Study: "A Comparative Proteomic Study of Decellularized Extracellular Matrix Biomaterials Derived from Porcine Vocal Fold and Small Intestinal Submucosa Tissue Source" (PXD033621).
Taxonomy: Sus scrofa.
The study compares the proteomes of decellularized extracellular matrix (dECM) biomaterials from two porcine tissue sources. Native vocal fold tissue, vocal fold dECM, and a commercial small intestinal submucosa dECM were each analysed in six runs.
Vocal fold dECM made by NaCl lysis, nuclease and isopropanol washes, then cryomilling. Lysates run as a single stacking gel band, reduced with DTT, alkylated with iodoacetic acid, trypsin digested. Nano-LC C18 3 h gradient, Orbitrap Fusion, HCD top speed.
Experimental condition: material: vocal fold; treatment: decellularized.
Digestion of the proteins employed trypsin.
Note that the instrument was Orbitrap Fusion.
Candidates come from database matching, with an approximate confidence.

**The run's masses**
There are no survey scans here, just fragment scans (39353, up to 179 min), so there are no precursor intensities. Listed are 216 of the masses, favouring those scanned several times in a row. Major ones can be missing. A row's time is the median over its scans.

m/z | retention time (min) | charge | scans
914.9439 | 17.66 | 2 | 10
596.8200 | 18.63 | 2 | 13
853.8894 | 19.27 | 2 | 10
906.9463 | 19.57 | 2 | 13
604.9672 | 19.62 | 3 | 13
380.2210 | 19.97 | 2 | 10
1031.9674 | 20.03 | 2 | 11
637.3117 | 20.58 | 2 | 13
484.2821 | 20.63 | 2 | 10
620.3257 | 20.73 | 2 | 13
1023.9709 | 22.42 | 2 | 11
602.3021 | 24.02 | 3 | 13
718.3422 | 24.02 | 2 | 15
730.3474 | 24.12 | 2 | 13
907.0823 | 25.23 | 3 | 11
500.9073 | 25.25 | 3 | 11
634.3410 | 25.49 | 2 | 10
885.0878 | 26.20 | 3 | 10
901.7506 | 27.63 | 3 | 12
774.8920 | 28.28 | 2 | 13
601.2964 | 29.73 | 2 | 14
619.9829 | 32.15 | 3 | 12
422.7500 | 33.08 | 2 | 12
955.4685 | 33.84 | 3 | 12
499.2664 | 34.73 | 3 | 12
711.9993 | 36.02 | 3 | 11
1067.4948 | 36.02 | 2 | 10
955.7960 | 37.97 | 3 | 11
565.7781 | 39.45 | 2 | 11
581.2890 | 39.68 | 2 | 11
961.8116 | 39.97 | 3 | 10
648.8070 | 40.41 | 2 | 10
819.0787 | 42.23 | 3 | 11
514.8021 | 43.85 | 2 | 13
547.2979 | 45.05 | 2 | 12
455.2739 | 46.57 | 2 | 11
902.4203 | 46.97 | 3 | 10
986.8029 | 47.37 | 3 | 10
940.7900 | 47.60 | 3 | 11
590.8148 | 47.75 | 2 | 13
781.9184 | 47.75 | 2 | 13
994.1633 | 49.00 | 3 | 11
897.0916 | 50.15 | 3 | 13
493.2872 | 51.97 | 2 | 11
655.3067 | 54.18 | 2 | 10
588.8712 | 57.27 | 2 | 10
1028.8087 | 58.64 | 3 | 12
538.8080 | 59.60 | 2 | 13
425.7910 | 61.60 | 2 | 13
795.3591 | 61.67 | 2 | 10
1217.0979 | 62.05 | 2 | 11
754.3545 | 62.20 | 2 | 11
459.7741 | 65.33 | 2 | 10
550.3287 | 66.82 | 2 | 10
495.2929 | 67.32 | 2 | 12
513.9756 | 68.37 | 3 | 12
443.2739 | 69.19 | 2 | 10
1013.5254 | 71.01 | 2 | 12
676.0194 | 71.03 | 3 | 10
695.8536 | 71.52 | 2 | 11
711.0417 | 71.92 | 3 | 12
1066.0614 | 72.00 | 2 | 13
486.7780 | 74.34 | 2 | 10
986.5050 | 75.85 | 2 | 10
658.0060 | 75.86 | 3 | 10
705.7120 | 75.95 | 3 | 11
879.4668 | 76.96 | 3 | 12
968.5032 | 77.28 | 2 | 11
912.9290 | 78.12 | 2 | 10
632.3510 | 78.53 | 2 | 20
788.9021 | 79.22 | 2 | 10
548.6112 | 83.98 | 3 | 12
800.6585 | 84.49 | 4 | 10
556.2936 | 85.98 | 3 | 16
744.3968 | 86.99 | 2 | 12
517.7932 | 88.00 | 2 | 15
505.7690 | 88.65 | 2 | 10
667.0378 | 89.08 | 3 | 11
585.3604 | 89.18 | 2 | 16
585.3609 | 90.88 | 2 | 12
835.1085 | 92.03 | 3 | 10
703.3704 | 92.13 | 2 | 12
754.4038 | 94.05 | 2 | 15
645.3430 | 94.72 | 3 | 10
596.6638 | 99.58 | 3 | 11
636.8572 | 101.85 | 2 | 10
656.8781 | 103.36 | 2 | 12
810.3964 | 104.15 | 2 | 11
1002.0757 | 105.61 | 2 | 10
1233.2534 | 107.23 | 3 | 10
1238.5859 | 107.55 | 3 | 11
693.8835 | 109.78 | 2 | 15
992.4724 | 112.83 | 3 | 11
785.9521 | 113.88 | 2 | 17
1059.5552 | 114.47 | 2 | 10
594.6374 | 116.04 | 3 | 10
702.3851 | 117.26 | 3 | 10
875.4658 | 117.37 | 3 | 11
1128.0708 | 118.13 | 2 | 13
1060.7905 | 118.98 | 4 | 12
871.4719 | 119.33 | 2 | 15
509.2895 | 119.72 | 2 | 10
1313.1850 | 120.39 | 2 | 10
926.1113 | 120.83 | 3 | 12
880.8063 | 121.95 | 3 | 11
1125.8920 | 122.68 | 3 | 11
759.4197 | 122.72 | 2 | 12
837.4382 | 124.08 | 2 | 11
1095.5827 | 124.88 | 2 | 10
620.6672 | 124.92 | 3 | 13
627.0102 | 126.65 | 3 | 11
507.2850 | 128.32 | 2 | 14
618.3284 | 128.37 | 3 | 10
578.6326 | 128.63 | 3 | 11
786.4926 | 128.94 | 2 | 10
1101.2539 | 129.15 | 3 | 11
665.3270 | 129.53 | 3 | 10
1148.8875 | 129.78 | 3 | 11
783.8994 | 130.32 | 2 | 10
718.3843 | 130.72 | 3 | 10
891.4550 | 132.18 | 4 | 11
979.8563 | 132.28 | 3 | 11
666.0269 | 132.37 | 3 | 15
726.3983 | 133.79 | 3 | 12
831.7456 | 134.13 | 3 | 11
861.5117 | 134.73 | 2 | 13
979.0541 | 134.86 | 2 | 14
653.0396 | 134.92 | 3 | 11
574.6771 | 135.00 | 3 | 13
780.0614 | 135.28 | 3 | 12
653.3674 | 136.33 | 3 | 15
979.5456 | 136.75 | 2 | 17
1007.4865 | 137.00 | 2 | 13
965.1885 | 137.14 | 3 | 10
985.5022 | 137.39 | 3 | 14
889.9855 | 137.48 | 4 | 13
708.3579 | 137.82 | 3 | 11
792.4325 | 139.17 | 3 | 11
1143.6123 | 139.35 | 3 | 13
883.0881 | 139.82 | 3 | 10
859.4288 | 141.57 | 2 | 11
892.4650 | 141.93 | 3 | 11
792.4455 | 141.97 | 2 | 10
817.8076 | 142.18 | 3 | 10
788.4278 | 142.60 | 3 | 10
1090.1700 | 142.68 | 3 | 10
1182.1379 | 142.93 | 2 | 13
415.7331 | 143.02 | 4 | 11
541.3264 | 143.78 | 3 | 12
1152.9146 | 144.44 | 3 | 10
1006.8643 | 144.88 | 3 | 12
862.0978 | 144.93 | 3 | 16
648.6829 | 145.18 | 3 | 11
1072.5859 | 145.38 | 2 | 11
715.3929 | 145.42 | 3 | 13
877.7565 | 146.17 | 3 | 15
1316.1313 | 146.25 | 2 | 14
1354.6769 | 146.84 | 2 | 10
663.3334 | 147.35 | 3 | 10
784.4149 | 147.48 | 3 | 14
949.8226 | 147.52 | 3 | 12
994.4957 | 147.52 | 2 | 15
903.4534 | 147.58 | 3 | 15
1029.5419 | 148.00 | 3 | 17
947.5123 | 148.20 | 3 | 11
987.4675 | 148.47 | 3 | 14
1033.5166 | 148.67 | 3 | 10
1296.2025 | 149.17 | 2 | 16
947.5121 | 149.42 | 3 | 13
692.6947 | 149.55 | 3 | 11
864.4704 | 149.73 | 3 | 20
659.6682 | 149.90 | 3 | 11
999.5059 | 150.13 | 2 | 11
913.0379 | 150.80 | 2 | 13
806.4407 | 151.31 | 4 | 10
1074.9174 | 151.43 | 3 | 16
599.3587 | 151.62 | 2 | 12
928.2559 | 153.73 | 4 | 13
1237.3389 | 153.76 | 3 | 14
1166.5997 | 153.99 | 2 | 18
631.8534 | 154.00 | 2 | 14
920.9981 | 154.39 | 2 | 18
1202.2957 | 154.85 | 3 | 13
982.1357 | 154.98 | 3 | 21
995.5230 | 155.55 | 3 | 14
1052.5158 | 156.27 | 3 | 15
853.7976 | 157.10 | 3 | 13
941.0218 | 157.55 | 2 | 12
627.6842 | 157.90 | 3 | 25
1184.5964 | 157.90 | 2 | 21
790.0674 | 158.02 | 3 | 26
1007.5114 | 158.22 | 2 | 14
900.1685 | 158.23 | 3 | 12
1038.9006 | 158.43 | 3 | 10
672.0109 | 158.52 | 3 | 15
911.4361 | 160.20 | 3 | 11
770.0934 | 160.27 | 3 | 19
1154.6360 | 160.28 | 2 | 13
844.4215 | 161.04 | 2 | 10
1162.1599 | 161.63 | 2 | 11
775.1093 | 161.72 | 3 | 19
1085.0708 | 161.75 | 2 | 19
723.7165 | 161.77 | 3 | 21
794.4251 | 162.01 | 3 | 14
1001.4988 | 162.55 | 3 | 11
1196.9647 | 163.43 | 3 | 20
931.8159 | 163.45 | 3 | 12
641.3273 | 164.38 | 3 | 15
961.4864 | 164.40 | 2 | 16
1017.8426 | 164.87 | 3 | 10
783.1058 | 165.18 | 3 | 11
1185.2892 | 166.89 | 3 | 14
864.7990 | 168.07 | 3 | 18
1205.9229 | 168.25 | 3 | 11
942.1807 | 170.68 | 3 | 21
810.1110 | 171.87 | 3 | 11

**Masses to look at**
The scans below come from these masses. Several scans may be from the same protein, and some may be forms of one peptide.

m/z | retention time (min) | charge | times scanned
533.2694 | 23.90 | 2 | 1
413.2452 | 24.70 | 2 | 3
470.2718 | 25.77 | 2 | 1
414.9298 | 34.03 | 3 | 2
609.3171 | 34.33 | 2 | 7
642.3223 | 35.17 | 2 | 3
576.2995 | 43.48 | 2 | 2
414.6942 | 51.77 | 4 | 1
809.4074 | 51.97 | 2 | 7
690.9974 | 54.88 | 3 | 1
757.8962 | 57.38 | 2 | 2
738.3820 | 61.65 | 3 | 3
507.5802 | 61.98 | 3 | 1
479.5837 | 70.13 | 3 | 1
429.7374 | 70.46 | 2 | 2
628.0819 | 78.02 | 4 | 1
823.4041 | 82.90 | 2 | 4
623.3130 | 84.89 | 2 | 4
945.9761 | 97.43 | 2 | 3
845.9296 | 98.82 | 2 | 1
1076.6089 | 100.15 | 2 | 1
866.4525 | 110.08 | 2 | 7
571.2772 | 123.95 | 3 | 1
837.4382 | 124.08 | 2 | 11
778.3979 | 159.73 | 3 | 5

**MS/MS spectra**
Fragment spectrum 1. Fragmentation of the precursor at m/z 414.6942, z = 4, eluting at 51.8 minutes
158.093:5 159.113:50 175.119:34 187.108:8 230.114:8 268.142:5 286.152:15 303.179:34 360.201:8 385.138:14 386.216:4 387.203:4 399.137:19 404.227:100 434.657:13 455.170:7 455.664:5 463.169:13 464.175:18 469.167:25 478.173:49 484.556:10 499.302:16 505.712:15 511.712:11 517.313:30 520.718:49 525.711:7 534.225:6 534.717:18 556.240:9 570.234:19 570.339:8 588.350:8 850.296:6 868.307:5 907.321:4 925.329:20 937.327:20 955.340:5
Explained peaks: 175.119 is y1, 303.179 is y2, 404.227 is y3, 517.313 is y4, 588.350 is y5, 187.108 is b2, 868.307 is b8, 955.340 is b9, 158.093 is y1-NH3, 286.152 is y2-NH3, 386.216 is y3-H2O, 387.203 is y3-NH3, 499.302 is y4-H2O, 570.339 is y5-H2O, 850.296 is b8-H2O, 937.327 is b9-H2O, 159.113 is a2, 230.114 is int TQ
Interpretation: SVEDAQEASLALTQR with a calcium ion in place of two protons (+37.947 Da) (unlocalised)
Confidence in the match: 0.90
From: Collagen alpha-3(VI) chain (COL6A3, A0A8D1N6W3)

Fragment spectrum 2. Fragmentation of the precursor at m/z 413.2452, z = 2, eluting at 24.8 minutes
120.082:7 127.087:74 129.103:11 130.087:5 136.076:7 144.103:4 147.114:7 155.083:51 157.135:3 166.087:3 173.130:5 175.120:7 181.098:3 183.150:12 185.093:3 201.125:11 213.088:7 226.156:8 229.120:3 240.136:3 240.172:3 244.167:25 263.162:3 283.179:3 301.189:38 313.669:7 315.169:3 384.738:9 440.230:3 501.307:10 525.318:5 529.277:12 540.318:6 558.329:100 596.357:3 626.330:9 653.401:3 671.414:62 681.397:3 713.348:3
Explained peaks: 147.114 is y1, 244.167 is y2, 301.189 is y3, 501.307 is y5, 558.329 is y6, 671.414 is y7, 384.738 is y8 2+, 155.083 is b2, 129.103 is y1-H2O, 130.087 is y1-NH3, 226.156 is y2-H2O, 283.179 is y3-H2O, 540.318 is y6-H2O, 653.401 is y7-H2O, 127.087 is a2, 240.172 is a3, 173.130 is int SI-CO, 201.125 is int SI, 315.169 is int GSIG
Interpretation: GPIGSIGPK
Confidence in the match: 0.99
From: Collagen alpha-3(VI) chain (COL6A3, A0A8D1N6W3)

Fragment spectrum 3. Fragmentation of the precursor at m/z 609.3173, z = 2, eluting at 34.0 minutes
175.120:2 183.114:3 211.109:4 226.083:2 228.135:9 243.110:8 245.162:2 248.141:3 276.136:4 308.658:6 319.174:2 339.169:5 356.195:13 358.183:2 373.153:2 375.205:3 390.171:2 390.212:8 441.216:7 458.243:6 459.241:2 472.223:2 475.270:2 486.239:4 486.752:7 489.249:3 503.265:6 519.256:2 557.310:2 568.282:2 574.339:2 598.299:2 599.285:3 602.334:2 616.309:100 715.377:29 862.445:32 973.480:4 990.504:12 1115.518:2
Explained peaks: 175.120 is y1, 319.174 is y3, 390.212 is y4, 519.256 is y5, 616.309 is y6, 308.658 is y6 2+, 715.377 is y7, 862.445 is y8, 990.504 is y9, 228.135 is b2, 356.195 is b3, 503.265 is b4, 602.334 is b5, 598.299 is y6-H2O, 599.285 is y6-NH3, 973.480 is y9-NH3, 486.752 is y9-H2O 2+, 211.109 is b2-NH3, 339.169 is b3-NH3, 486.239 is b4-NH3, 475.270 is a4, 574.339 is a5, 243.110 is int NQ, 248.141 is int QF-CO, 276.136 is int QF, 375.205 is int QFV, 489.249 is int NQFV
Interpretation: LNQFVPEAGSR
Confidence in the match: 0.99
From: Collagen alpha-3(VI) chain (COL6A3, A0A8D1N6W3)

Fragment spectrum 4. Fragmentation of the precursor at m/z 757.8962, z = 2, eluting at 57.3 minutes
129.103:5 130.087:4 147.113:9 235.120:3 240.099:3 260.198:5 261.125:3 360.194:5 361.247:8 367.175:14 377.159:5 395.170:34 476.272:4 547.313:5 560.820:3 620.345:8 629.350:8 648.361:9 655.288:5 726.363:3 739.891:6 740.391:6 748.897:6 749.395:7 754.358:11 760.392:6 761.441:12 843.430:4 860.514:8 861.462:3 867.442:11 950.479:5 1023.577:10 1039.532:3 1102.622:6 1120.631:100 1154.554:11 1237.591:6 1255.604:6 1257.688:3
Explained peaks: 147.113 is y1, 260.198 is y2, 361.247 is y3, 476.272 is y4, 547.313 is y5, 648.361 is y6, 761.441 is y7, 860.514 is y8, 1023.577 is y9, 1120.631 is y10, 560.820 is y10 2+, 1257.688 is y11, 629.350 is y11 2+, 395.170 is b3, 655.288 is b5, 754.358 is b6, 867.442 is b7, 1039.532 is b9, 1154.554 is b10, 1255.604 is b11, 129.103 is y1-H2O, 130.087 is y1-NH3, 1102.622 is y10-H2O, 620.345 is y11-H2O 2+, 240.099 is b2-H2O, 377.159 is b3-H2O, 950.479 is b8-H2O, 1237.591 is b11-H2O, 367.175 is a3, 726.363 is a6, 748.897 is precursor-H2O 2+, 749.395 is precursor-NH3 2+, 235.120 is int HP, 261.125 is int PY, 360.194 is int PYV
Interpretation: [+27.9949]-TQHPYVLTADTLK
Confidence in the match: 0.65
Alternatives: T[+27.9949]QHPYVLTADTLK (0.20)
Same sequence; the site is what is uncertain.
From: Collagen alpha-3(VI) chain (COL6A3, A0A8D1N6W3)

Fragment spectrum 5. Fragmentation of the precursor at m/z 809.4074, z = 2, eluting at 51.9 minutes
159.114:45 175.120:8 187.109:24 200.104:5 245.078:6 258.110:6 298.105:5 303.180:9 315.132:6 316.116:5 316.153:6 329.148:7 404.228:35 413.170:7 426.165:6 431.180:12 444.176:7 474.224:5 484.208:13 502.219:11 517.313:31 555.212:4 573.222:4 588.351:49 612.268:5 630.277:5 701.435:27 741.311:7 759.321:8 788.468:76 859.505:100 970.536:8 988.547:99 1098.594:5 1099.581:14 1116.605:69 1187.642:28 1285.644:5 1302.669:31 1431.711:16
Relative to scan 1, this peptide measures about 37.95 Da lighter. The peaks in common include scan 1's b2, y1, y2, y3, y4 and y5.
Explained peaks: 175.120 is y1, 303.180 is y2, 404.228 is y3, 517.313 is y4, 588.351 is y5, 701.435 is y6, 788.468 is y7, 859.505 is y8, 988.547 is y9, 1116.605 is y10, 1187.642 is y11, 1302.669 is y12, 1431.711 is y13, 187.109 is b2, 316.153 is b3, 431.180 is b4, 502.219 is b5, 630.277 is b6, 759.321 is b7, 970.536 is y9-H2O, 1098.594 is y10-H2O, 1099.581 is y10-NH3, 1285.644 is y12-NH3, 413.170 is b4-H2O, 484.208 is b5-H2O, 612.268 is b6-H2O, 741.311 is b7-H2O, 159.114 is a2, 474.224 is a5, 200.104 is int AQ, 245.078 is int ED, 258.110 is int QE, 298.105 is int EDA-H2O, 315.132 is int DAQ, 316.116 is int EDA, 329.148 is int AQE, 444.176 is int EDAQ
Interpretation: SVEDAQEASLALTQR
Confidence in the match: 0.99
From: Collagen alpha-3(VI) chain (COL6A3, A0A8D1N6W3)

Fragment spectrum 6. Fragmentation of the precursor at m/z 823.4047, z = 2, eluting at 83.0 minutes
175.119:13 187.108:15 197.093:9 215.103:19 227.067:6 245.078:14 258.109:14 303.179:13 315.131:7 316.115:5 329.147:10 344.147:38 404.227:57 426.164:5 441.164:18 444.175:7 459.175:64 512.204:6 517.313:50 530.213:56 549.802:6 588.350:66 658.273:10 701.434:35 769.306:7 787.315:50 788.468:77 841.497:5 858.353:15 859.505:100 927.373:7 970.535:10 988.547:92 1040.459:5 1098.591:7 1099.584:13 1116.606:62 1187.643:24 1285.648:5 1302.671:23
Compared with scan 5, the neutral mass is about 27.99 Da heavier. Recurring here: that scan's y5, y6, y7, y8, y9, y10, y11 and y12. Moved by the same mass: scan 5's b2 to 215.103, b3 to 344.147, b4 to 459.175, b5 to 530.213, b6 to 658.273.
Explained peaks: 175.119 is y1, 303.179 is y2, 404.227 is y3, 517.313 is y4, 588.350 is y5, 701.434 is y6, 788.468 is y7, 859.505 is y8, 988.547 is y9, 1116.606 is y10, 1187.643 is y11, 1302.671 is y12, 215.103 is b2, 344.147 is b3, 459.175 is b4, 530.213 is b5, 658.273 is b6, 787.315 is b7, 858.353 is b8, 841.497 is y8-H2O, 970.535 is y9-H2O, 1098.591 is y10-H2O, 1099.584 is y10-NH3, 549.802 is y10-H2O 2+, 1285.648 is y12-NH3, 197.093 is b2-H2O, 441.164 is b4-H2O, 512.204 is b5-H2O, 769.306 is b7-H2O, 927.373 is b9-H2O, 1040.459 is b10-H2O, 187.108 is a2, 227.067 is int ED-H2O, 245.078 is int ED, 258.109 is int QE, 315.131 is int DAQ, 316.115 is int EDA, 329.147 is int AQE, 444.175 is int EDAQ
Interpretation: [+27.9949]-SVEDAQEASLALTQR
Confidence in the match: 0.85
Alternatives: S[+27.9949]VEDAQEASLALTQR (0.05)
Same sequence; the site is what is uncertain.
From: Collagen alpha-3(VI) chain (COL6A3, A0A8D1N6W3)

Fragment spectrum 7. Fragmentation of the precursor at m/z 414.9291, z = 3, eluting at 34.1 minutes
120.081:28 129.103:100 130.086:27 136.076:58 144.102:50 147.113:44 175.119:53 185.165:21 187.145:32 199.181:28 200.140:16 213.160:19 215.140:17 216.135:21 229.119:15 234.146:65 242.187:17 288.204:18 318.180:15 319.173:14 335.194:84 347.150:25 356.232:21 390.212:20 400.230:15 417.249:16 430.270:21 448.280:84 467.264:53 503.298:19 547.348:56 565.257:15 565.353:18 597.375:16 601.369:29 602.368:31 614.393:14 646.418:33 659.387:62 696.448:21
Explained peaks: 147.113 is y1, 234.146 is y2, 335.194 is y3, 448.280 is y4, 547.348 is y5, 646.418 is y6, 565.353 is y10 2+, 242.187 is b2, 356.232 is b3, 597.375 is b5, 696.448 is b6, 129.103 is y1-H2O, 130.086 is y1-NH3, 216.135 is y2-H2O, 430.270 is y4-H2O, 185.165 is int VL-CO, 187.145 is int LT-CO, 213.160 is int VL, 215.140 is int LT
Interpretation: IKNLQVVLTSK
Confidence in the match: 0.99
From: Collagen alpha-3(VI) chain (COL6A3, A0A8D1N6W3)

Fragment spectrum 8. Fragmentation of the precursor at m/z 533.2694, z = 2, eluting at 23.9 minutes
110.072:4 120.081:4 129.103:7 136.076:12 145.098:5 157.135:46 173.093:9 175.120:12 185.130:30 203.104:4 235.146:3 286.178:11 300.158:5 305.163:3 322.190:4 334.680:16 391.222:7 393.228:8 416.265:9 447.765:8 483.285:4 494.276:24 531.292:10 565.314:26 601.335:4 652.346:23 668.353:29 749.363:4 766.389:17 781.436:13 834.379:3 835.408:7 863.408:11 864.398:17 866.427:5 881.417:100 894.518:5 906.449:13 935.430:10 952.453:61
Explained peaks: 175.120 is y1, 322.190 is y2, 393.228 is y3, 494.276 is y4, 565.314 is y5, 652.346 is y6, 766.389 is y7, 881.417 is y8, 952.453 is y9, 185.130 is b2, 300.158 is b3, 305.163 is y2-NH3, 749.363 is y7-NH3, 863.408 is y8-H2O, 864.398 is y8-NH3, 935.430 is y9-NH3, 157.135 is a2, 145.098 is int AT-CO, 173.093 is int AT, 120.081 is Imm-F
Interpretation: IAS[+27.9949]NSATAFR
Confidence in the match: 0.90
From: Collagen alpha-3(VI) chain (COL6A3, A0A8D1N6W3)

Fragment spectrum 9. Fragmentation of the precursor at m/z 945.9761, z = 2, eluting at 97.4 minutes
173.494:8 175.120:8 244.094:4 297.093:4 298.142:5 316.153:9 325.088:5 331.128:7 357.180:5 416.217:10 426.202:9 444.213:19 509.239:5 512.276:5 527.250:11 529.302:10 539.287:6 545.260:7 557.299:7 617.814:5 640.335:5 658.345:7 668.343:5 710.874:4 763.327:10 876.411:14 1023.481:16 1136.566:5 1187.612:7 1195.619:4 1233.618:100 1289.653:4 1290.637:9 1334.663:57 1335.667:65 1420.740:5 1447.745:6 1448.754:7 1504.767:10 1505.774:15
Explained peaks: 175.120 is y1, 763.327 is y6, 876.411 is y7, 1023.481 is y8, 1136.566 is y9, 1233.618 is y10, 1334.663 is y11, 1447.745 is y12, 1504.767 is y13, 316.153 is b3, 444.213 is b5, 557.299 is b6, 658.345 is b7, 298.142 is b3-H2O, 426.202 is b5-H2O, 539.287 is b6-H2O, 640.335 is b7-H2O, 416.217 is a5, 529.302 is a6, 244.094 is int S[+27.9949]Q, 331.128 is int SDAG, 357.180 is int DAGI, 1335.667 is y11 isotope, 1448.754 is y12 isotope, 1505.774 is y13 isotope
Interpretation: LSDAGITPLFLTS[+27.9949]QEDR
Confidence in the match: 0.65
Alternatives: LSDAGITPLFLT[+27.9949]SQEDR (0.25)
Same sequence; the site is what is uncertain.
From: Collagen alpha-3(VI) chain (COL6A3, A0A8D1N6W3)

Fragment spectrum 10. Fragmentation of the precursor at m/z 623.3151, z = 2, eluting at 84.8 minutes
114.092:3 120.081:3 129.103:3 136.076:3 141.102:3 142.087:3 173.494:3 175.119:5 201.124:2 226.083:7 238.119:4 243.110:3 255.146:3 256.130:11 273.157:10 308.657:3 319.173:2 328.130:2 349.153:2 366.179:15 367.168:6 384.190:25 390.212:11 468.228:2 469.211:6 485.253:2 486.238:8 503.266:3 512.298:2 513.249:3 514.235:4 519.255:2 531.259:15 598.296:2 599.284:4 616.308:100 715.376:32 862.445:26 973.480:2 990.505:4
Against scan 3, the neutral mass is about 28.00 Da heavier. The peaks in common include that scan's y3, y4, y5, y6, y6 2+, y7, y8 and y9. Shifted by that mass: scan 3's b2 to 256.130, b3 to 384.190, b4 to 531.259.
Explained peaks: 175.119 is y1, 319.173 is y3, 390.212 is y4, 519.255 is y5, 616.308 is y6, 308.657 is y6 2+, 715.376 is y7, 862.445 is y8, 990.505 is y9, 142.087 is b1, 256.130 is b2, 384.190 is b3, 531.259 is b4, 598.296 is y6-H2O, 599.284 is y6-NH3, 973.480 is y9-NH3, 238.119 is b2-H2O, 366.179 is b3-H2O, 513.249 is b4-H2O, 514.235 is b4-NH3, 114.092 is a1, 503.266 is a4, 243.110 is int NQ, 120.081 is Imm-F
Interpretation: [+27.9949]-LNQFVPEAGSR
Confidence in the match: 0.80
From: Collagen alpha-3(VI) chain (COL6A3, A0A8D1N6W3), if the peptide is right

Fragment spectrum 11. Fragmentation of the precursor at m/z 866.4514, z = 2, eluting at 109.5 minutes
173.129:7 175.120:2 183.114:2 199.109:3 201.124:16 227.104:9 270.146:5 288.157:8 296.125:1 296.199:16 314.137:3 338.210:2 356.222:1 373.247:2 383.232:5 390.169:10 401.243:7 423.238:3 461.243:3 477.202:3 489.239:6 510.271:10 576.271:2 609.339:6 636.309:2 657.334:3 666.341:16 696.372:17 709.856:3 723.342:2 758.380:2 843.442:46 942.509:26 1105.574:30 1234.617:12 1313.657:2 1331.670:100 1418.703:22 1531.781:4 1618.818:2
Explained peaks: 175.120 is y1, 423.238 is y3, 510.271 is y4, 609.339 is y5, 696.372 is y6, 843.442 is y7, 942.509 is y8, 1105.574 is y9, 1234.617 is y10, 1331.670 is y11, 666.341 is y11 2+, 1418.703 is y12, 709.856 is y12 2+, 1531.781 is y13, 1618.818 is y14, 201.124 is b2, 401.243 is b4, 1313.657 is y11-H2O, 657.334 is y11-H2O 2+, 183.114 is b2-H2O, 296.199 is b3-H2O, 383.232 is b4-H2O, 173.129 is a2, 373.247 is a4, 199.109 is int PE-CO, 227.104 is int PE, 270.146 is int SLS-H2O, 288.157 is int SLS, 296.125 is int SPE-H2O, 314.137 is int SPE, 390.169 is int PEY, 477.202 is int SPEY, 489.239 is int PEYV, 636.309 is int PEYVF, 723.342 is int PEYVFS
Interpretation: ISLSPEYVFSVSTFR
Confidence in the match: 0.99
From: Collagen alpha-3(VI) chain (COL6A3, A0A8D1N6W3)

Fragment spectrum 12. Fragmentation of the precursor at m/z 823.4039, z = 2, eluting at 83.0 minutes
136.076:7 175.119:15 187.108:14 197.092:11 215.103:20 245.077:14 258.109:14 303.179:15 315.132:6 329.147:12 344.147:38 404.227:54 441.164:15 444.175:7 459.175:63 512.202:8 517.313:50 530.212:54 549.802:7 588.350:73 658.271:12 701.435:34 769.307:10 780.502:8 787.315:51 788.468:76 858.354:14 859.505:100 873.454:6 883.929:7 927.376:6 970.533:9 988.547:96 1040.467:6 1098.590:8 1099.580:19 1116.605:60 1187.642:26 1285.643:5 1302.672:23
Same precursor as scan 6 and at about the same time. Shared peaks include that scan's y5, y6, y7, y8, y9, y10, y11 and y12.
Explained peaks: 175.119 is y1, 303.179 is y2, 404.227 is y3, 517.313 is y4, 588.350 is y5, 701.435 is y6, 788.468 is y7, 859.505 is y8, 988.547 is y9, 1116.605 is y10, 1187.642 is y11, 1302.672 is y12, 215.103 is b2, 344.147 is b3, 459.175 is b4, 530.212 is b5, 658.271 is b6, 787.315 is b7, 858.354 is b8, 970.533 is y9-H2O, 1098.590 is y10-H2O, 1099.580 is y10-NH3, 549.802 is y10-H2O 2+, 1285.643 is y12-NH3, 197.092 is b2-H2O, 441.164 is b4-H2O, 512.202 is b5-H2O, 769.307 is b7-H2O, 927.376 is b9-H2O, 1040.467 is b10-H2O, 187.108 is a2, 245.077 is int ED, 258.109 is int QE, 315.132 is int DAQ, 329.147 is int AQE, 444.175 is int EDAQ
Interpretation: [+27.9949]-SVEDAQEASLALTQR
Confidence in the match: 0.85
Alternatives: S[+27.9949]VEDAQEASLALTQR (0.05)
Same sequence; the site is what is uncertain.
From: Collagen alpha-3(VI) chain (COL6A3, A0A8D1N6W3)

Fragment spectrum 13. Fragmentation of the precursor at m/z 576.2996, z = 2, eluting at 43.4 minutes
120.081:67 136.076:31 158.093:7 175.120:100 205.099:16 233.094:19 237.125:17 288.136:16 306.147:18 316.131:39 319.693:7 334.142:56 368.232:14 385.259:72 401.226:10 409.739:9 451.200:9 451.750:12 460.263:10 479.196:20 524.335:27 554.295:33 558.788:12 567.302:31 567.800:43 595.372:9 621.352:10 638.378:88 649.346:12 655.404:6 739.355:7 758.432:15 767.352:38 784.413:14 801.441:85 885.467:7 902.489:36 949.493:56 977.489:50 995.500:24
Explained peaks: 175.120 is y1, 385.259 is y3, 655.404 is y5, 409.739 is y6 2+, 460.263 is y7 2+, 233.094 is b2, 334.142 is b3, 767.352 is b6, 977.489 is b8, 158.093 is y1-NH3, 368.232 is y3-NH3, 524.335 is y4-NH3, 638.378 is y5-NH3, 319.693 is y5-NH3 2+, 801.441 is y6-NH3, 401.226 is y6-NH3 2+, 902.489 is y7-NH3, 451.750 is y7-NH3 2+, 316.131 is b3-H2O, 479.196 is b4-H2O, 205.099 is a2, 306.147 is a3, 739.355 is a6, 949.493 is a8, 567.302 is precursor-H2O 2+, 120.081 is Imm-F, 136.076 is Imm-Y, 567.800 is precursor-H2O 2+ isotope
Interpretation: [+27.9949]-GFTYNRPLR
Confidence in the match: 0.90
From: Collagen alpha-3(VI) chain (COL6A3, A0A8D1N6W3)

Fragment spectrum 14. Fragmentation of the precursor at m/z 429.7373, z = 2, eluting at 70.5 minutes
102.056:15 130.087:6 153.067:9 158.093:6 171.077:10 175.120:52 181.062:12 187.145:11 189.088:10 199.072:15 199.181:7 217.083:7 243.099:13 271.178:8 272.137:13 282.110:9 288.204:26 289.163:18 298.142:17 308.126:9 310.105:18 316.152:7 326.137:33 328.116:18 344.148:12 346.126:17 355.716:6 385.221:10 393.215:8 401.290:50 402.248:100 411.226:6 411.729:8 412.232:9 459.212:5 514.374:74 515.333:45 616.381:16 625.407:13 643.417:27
Explained peaks: 175.120 is y1, 289.163 is y2, 402.248 is y3, 515.333 is y4, 616.381 is y5, 243.099 is b2, 344.148 is b3, 158.093 is y1-NH3, 272.137 is y2-NH3, 385.221 is y3-NH3, 326.137 is b3-H2O, 316.152 is a3, 189.088 is int DT-CO, 199.072 is int DT-H2O, 217.083 is int DT
Interpretation: [+27.9949]-VDTILNR
Confidence in the match: 0.90
From: Collagen alpha-3(VI) chain (COL6A3, A0A8D1N6W3)

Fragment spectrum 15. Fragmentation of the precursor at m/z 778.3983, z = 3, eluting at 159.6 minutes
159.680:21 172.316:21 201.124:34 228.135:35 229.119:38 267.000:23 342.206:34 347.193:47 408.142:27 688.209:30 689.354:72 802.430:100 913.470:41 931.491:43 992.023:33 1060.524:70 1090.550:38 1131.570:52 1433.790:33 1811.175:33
Explained peaks: 347.193 is y3, 689.354 is y6, 802.430 is y7, 931.491 is y8, 1060.524 is y9, 1131.570 is y10, 228.135 is b2, 913.470 is y8-H2O, 201.124 is int LD-CO, 229.119 is int LD, 342.206 is int LLD, 408.142 is int DYE
Interpretation: LNLLDLDYELAEQ[+0.9840]LDNIAEK
Confidence in the match: 0.85
From: Collagen alpha-3(VI) chain (COL6A3, A0A8D1N6W3)

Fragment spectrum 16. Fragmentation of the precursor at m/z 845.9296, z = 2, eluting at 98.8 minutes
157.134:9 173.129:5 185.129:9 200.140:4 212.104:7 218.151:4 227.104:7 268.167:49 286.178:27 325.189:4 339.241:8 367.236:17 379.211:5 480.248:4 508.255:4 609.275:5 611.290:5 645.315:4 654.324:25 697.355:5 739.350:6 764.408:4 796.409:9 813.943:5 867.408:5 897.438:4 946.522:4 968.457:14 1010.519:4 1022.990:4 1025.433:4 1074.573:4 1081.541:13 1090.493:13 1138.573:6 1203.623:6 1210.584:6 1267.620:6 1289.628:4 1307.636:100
Explained peaks: nothing assigned
Interpretation: no reliable match

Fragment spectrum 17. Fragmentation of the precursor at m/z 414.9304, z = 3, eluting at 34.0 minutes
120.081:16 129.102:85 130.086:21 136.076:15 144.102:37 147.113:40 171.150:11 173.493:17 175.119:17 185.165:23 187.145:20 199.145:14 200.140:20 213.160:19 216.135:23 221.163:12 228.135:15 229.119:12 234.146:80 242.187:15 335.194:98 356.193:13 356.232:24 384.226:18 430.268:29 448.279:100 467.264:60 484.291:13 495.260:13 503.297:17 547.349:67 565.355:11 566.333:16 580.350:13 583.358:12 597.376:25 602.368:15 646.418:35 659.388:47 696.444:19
The same precursor as scan 7 and at about the same time. Recurring here: scan 7's b6, y1, y2, y3, y4, y5, y6 and y10 2+.
Explained peaks: 147.113 is y1, 234.146 is y2, 335.194 is y3, 448.279 is y4, 547.349 is y5, 646.418 is y6, 565.355 is y10 2+, 242.187 is b2, 356.232 is b3, 597.376 is b5, 696.444 is b6, 129.102 is y1-H2O, 130.086 is y1-NH3, 216.135 is y2-H2O, 430.268 is y4-H2O, 580.350 is b5-NH3, 171.150 is int VV-CO, 185.165 is int VL-CO, 199.145 is int VV, 200.140 is int NL-CO, 213.160 is int VL, 228.135 is int NL, 356.193 is int NLQ, 484.291 is int KNLQ
Interpretation: IKNLQVVLTSK
Confidence in the match: 0.95
From: Collagen alpha-3(VI) chain (COL6A3, A0A8D1N6W3)

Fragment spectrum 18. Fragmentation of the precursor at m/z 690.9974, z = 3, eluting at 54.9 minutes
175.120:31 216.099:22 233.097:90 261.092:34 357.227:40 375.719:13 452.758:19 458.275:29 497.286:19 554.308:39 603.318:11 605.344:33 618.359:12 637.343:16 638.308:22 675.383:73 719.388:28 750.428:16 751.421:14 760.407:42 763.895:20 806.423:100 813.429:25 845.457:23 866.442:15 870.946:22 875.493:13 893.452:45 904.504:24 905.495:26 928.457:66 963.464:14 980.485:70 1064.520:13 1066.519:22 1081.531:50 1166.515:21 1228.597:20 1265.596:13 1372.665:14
Explained peaks: 175.120 is y1, 618.359 is y6, 675.383 is y7, 806.423 is y8, 905.495 is y9, 763.895 is y14 2+, 813.429 is y15 2+, 870.946 is y16 2+, 928.457 is y17 2+, 216.099 is b2, 1166.515 is b10
Interpretation: SQDDVSRYSQVMGSSGIVR
Confidence in the match: 0.99
From: Collagen alpha-3(VI) chain (COL6A3, A0A8D1N6W3)

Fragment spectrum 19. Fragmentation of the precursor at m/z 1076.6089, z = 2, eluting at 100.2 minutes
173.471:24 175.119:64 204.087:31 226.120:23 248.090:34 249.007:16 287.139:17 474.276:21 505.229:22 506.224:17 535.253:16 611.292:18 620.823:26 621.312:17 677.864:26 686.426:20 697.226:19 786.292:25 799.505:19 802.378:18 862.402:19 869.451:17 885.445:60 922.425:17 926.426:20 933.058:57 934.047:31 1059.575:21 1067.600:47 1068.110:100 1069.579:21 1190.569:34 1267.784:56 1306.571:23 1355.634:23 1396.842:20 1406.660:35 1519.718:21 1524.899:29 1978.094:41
Explained peaks: 175.119 is y1, 474.276 is y4, 686.426 is y6, 799.505 is y7, 1267.784 is y12, 1396.842 is y13, 1524.899 is y14, 933.058 is y17 2+, 885.445 is b8, 620.823 is b12 2+, 1978.094 is b19, 287.139 is y2-NH3, 1067.600 is precursor-H2O 2+, 1068.110 is precursor-NH3 2+
Interpretation: ASEALRQEGVQALILVGLER
Confidence in the match: 0.90
From: Collagen alpha-3(VI) chain (COL6A3, A0A8D1N6W3)

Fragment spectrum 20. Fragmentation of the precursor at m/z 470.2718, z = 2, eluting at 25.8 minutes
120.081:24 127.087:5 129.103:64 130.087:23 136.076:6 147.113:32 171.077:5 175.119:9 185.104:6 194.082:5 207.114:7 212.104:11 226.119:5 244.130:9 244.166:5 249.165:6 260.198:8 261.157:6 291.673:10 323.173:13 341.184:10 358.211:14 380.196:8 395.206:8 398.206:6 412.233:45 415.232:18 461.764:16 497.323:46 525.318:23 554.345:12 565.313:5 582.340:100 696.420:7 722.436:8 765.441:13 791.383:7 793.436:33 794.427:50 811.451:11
Explained peaks: 147.113 is y1, 261.157 is y2, 358.211 is y3, 415.232 is y4, 185.104 is b1, 412.233 is b3, 525.318 is b4, 582.340 is b5, 291.673 is b5 2+, 793.436 is b7, 129.103 is y1-H2O, 130.087 is y1-NH3, 244.130 is y2-NH3, 341.184 is y3-NH3, 398.206 is y4-NH3, 395.206 is b3-NH3, 565.313 is b5-NH3, 497.323 is a4, 554.345 is a5, 765.441 is a7, 461.764 is precursor-NH3 2+, 212.104 is int PN
Interpretation: [+27.9949]-RLNIGPNK
Confidence in the match: 0.90
From: Collagen alpha-3(VI) chain (COL6A3, A0A8D1N6W3)

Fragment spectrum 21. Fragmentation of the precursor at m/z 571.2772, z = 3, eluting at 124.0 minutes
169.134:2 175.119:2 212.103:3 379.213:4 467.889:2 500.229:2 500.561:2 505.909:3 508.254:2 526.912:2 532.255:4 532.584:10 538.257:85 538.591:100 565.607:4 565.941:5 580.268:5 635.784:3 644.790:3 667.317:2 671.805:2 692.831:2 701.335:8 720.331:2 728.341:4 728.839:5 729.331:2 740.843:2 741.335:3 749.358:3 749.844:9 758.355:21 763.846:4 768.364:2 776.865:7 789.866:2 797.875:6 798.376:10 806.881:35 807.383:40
Explained peaks: 175.119 is y1, 379.213 is y3, 508.254 is y4, 644.790 is y10 2+, 701.335 is y11 2+, 467.889 is y11 3+, 758.355 is y12 2+, 505.909 is y12 3+, 806.881 is y13 2+, 538.257 is y13 3+, 635.784 is y10-H2O 2+, 749.844 is y12-NH3 2+, 797.875 is y13-H2O 2+, 798.376 is y13-NH3 2+, 169.134 is a2, 565.607 is precursor-NH3 3+, 538.591 is y13 3+ isotope, 565.941 is precursor-NH3 3+ isotope, 807.383 is y13 2+ isotope
Interpretation: VPNLEQLMQLEFGR and a calcium ion in place of two protons (+37.947 Da), position not fixed by the fragments
Confidence in the match: 0.90
From: Collagen alpha-3(VI) chain (COL6A3, A0A8D1N6W3)

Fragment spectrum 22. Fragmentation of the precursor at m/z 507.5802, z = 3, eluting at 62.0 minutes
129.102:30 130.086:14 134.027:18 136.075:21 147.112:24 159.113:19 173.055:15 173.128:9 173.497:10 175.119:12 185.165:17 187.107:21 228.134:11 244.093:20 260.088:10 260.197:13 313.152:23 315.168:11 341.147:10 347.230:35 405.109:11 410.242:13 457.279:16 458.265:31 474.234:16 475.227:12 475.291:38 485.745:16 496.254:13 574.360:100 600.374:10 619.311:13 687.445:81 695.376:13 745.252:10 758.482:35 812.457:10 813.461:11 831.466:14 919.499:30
Explained peaks: 147.112 is y1, 260.197 is y2, 347.230 is y3, 475.291 is y4, 574.360 is y5, 687.445 is y6, 758.482 is y7, 919.499 is y8, 173.055 is b2, 260.088 is b3, 129.102 is y1-H2O, 130.086 is y1-NH3, 457.279 is y4-H2O, 458.265 is y4-NH3, 341.147 is b4-H2O, 745.252 is b7-H2O, 159.113 is int SV-CO, 187.107 is int SV, 228.134 is int VQ, 244.093 is int DQ, 315.168 is int VQS, 405.109 is int DQC[+58.0055]
Interpretation: GDSVDQC[+58.0055]ALVQSIK
Confidence in the match: 0.99
From: Collagen alpha-3(VI) chain (COL6A3, A0A8D1N6W3)

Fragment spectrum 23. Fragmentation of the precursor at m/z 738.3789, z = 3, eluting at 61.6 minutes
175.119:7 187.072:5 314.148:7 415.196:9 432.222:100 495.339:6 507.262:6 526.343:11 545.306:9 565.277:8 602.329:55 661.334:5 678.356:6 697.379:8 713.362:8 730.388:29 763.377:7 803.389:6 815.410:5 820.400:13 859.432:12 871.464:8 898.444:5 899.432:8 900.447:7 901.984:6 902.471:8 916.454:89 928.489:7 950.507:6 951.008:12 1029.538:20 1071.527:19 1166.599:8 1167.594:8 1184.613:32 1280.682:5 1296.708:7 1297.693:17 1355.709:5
Explained peaks: 175.119 is y1, 432.222 is y4, 545.306 is y5, 602.329 is y6, 730.388 is y7, 859.432 is y8, 916.454 is y9, 1029.538 is y10, 1296.708 is y13, 697.379 is y14 2+, 901.984 is y19 2+, 950.507 is y20 2+, 314.148 is b4, 565.277 is b7, 763.377 is b9, 820.400 is b10, 1071.527 is b13, 1184.613 is b14, 1297.693 is b15, 415.196 is y4-NH3, 713.362 is y7-NH3, 898.444 is y9-H2O, 1166.599 is b14-H2O, 1167.594 is b14-NH3, 187.072 is int GE, 507.262 is int PPGPTG, 951.008 is y20 2+ isotope
Interpretation: GAQGPPGPTGPPGLIGEQGIP[+15.9949]GSR
Confidence in the match: 0.70
From: Collagen alpha-3(VI) chain (COL6A3, A0A8D1N6W3), if the peptide is right

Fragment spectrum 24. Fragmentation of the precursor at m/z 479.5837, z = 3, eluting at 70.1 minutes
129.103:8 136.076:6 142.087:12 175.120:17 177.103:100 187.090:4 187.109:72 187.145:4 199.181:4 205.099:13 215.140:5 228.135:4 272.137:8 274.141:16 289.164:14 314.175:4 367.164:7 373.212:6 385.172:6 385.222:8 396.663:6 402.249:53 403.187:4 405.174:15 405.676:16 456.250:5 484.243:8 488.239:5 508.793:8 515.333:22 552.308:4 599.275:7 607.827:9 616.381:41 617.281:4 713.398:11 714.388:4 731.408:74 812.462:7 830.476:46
Compared with scan 14, the neutral mass is about 578.27 Da heavier. Shared peaks include that scan's y1, y2, y3, y4 and y5.
Explained peaks: 175.120 is y1, 289.164 is y2, 402.249 is y3, 515.333 is y4, 616.381 is y5, 731.408 is y6, 830.476 is y7, 508.793 is y8 2+, 552.308 is y9 2+, 205.099 is b2, 272.137 is y2-NH3, 385.222 is y3-NH3, 713.398 is y6-H2O, 714.388 is y6-NH3, 812.462 is y7-H2O, 607.827 is y10-H2O 2+, 187.090 is b2-H2O, 177.103 is a2, 187.145 is int TI-CO, 215.140 is int TI, 228.135 is int LN, 274.141 is int SK[+58.0055], 373.212 is int SK[+58.0055]V, 385.172 is int ESK[+58.0055]-H2O, 403.187 is int ESK[+58.0055], 488.239 is int SK[+58.0055]VD
Interpretation: GFESK[+58.0055]VDTILNR
Confidence in the match: 0.75
From: Collagen alpha-3(VI) chain (COL6A3, A0A8D1N6W3), if the peptide is right

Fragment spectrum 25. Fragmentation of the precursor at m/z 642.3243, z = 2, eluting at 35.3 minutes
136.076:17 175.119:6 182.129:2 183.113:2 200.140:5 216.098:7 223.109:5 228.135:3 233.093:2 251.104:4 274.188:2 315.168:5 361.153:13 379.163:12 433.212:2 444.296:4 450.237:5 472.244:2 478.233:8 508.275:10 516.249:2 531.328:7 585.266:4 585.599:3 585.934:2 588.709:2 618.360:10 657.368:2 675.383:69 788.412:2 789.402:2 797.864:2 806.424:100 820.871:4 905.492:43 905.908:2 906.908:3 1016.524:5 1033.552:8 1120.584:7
Against scan 18, this peptide measures about 787.34 Da lighter. The peaks in common include scan 18's y1, y6, y7, y8 and y9.
Explained peaks: 175.119 is y1, 274.188 is y2, 444.296 is y4, 531.328 is y5, 618.360 is y6, 675.383 is y7, 806.424 is y8, 905.492 is y9, 1033.552 is y10, 1120.584 is y11, 251.104 is b2, 379.163 is b3, 478.233 is b4, 657.368 is y7-H2O, 788.412 is y8-H2O, 789.402 is y8-NH3, 1016.524 is y10-NH3, 508.275 is y10-H2O 2+, 233.093 is b2-H2O, 361.153 is b3-H2O, 223.109 is a2, 450.237 is a4, 200.140 is int QV-CO, 216.098 is int SQ, 228.135 is int QV, 315.168 is int SQV, 136.076 is Imm-Y
Interpretation: YSQVMGSSGIVR
Confidence in the match: 0.99
From: Collagen alpha-3(VI) chain (COL6A3, A0A8D1N6W3)

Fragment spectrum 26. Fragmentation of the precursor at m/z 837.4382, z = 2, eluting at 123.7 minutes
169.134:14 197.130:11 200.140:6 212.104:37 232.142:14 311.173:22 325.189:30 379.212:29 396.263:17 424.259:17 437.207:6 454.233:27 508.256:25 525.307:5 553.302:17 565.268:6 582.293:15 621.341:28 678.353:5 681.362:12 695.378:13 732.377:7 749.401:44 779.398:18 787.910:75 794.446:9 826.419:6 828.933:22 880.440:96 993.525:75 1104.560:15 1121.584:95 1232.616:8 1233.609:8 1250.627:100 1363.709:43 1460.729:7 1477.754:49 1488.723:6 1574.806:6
Compared with scan 21, this peptide measures about 37.95 Da lighter. The peaks in common include scan 21's y3 and y4. Moved by the same mass, divided by the ion's charge: scan 21's y13 2+ to 787.910.
Explained peaks: 232.142 is y2, 379.212 is y3, 508.256 is y4, 621.341 is y5, 749.401 is y6, 880.440 is y7, 993.525 is y8, 1121.584 is y9, 1250.627 is y10, 1363.709 is y11, 1477.754 is y12, 1574.806 is y13, 787.910 is y13 2+, 197.130 is b2, 311.173 is b3, 424.259 is b4, 553.302 is b5, 681.362 is b6, 794.446 is b7, 732.377 is y6-NH3, 1104.560 is y9-NH3, 1232.616 is y10-H2O, 1233.609 is y10-NH3, 1460.729 is y12-NH3, 779.398 is y13-NH3 2+, 169.134 is a2, 396.263 is a4, 525.307 is a5, 828.933 is precursor-NH3 2+, 212.104 is int PN, 325.189 is int PNL, 454.233 is int PNLE, 582.293 is int PNLEQ, 695.378 is int PNLEQL
Interpretation: VPNLEQLMQLEFGR
Confidence in the match: 0.99
From: Collagen alpha-3(VI) chain (COL6A3, A0A8D1N6W3)

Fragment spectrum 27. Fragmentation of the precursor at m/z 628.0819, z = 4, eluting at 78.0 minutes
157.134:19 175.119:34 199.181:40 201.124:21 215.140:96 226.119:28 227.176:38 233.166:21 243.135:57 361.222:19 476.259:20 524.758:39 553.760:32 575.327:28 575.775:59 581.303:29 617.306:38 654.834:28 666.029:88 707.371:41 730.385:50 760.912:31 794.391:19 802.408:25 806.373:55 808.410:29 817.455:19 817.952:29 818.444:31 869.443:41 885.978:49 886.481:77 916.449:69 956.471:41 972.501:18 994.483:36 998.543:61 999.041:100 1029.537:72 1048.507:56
Explained peaks: 175.119 is y1, 361.222 is y3, 806.373 is y7, 1048.507 is y10, 524.758 is y10 2+, 581.303 is y11 2+, 654.834 is y12 2+, 760.912 is y14 2+, 817.455 is y15 2+, 885.978 is y16 2+, 998.543 is y18 2+, 666.029 is y18 3+, 243.135 is b2, 916.449 is y8-H2O, 215.140 is a2, 226.119 is int PQ, 817.952 is y15 2+ isotope, 886.481 is y16 2+ isotope, 999.041 is y18 2+ isotope
Interpretation: IEDGVPQHLVLFLGGKSQDDVSR
Confidence in the match: 0.99
From: Collagen alpha-3(VI) chain (COL6A3, A0A8D1N6W3)

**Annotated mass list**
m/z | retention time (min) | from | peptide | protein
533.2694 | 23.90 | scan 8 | IAS[+27.9949]NSATAFR | COL6A3
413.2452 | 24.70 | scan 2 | GPIGSIGPK | COL6A3
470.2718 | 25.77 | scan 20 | [+27.9949]-RLNIGPNK | COL6A3
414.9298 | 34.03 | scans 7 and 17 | IKNLQVVLTSK | COL6A3
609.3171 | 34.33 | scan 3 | LNQFVPEAGSR | COL6A3
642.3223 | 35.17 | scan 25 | YSQVMGSSGIVR | COL6A3
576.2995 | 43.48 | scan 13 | [+27.9949]-GFTYNRPLR | COL6A3
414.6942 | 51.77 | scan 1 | SVEDAQEASLALTQR plus a calcium ion in place of two protons (+37.947 Da), site not determined | COL6A3
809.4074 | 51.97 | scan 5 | SVEDAQEASLALTQR | COL6A3
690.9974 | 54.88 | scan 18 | SQDDVSRYSQVMGSSGIVR | COL6A3
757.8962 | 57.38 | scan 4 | [+27.9949]-TQHPYVLTADTLK (site uncertain) | COL6A3
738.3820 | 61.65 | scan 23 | GAQGPPGPTGPPGLIGEQGIP[+15.9949]GSR (uncertain) | COL6A3, if the peptide is right
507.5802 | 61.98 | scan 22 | GDSVDQC[+58.0055]ALVQSIK | COL6A3
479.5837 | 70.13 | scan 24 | GFESK[+58.0055]VDTILNR (uncertain) | COL6A3, if the peptide is right
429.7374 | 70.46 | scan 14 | [+27.9949]-VDTILNR | COL6A3
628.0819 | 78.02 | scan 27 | IEDGVPQHLVLFLGGKSQDDVSR | COL6A3
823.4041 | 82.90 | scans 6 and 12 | [+27.9949]-SVEDAQEASLALTQR (site uncertain) | COL6A3
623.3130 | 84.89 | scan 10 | [+27.9949]-LNQFVPEAGSR (uncertain) | COL6A3, if the peptide is right
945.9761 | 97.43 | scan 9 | LSDAGITPLFLTS[+27.9949]QEDR (site uncertain) | COL6A3
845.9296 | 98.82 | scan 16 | unknown | -
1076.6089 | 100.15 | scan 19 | ASEALRQEGVQALILVGLER | COL6A3
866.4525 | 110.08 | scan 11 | ISLSPEYVFSVSTFR | COL6A3
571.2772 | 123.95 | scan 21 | VPNLEQLMQLEFGR with a calcium ion in place of two protons (+37.947 Da) (unlocalised) | COL6A3
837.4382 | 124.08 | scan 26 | VPNLEQLMQLEFGR | COL6A3
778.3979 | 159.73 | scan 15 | LNLLDLDYELAEQ[+0.9840]LDNIAEK | COL6A3

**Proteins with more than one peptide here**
- Scans 1, 2, 3, 4, 5, 6, 7, 8, 9, 11, 12, 13, 14, 15, 17, 18, 19, 20, 21, 22, 25, 26 and 27: 18 peptides of Collagen alpha-3(VI) chain (COL6A3, A0A8D1N6W3). These scans cover residues 1174-1188, 1258-1265, 1329-1363, 1521-1531, 1548-1562, 1582-1591, 1655-1661, 1712-1724, 1758-1820, 1837-1845, 2164-2177, 2266-2276 and 2326-2342 of its 2917 residues. Scans 10, 23 and 24 may belong here too.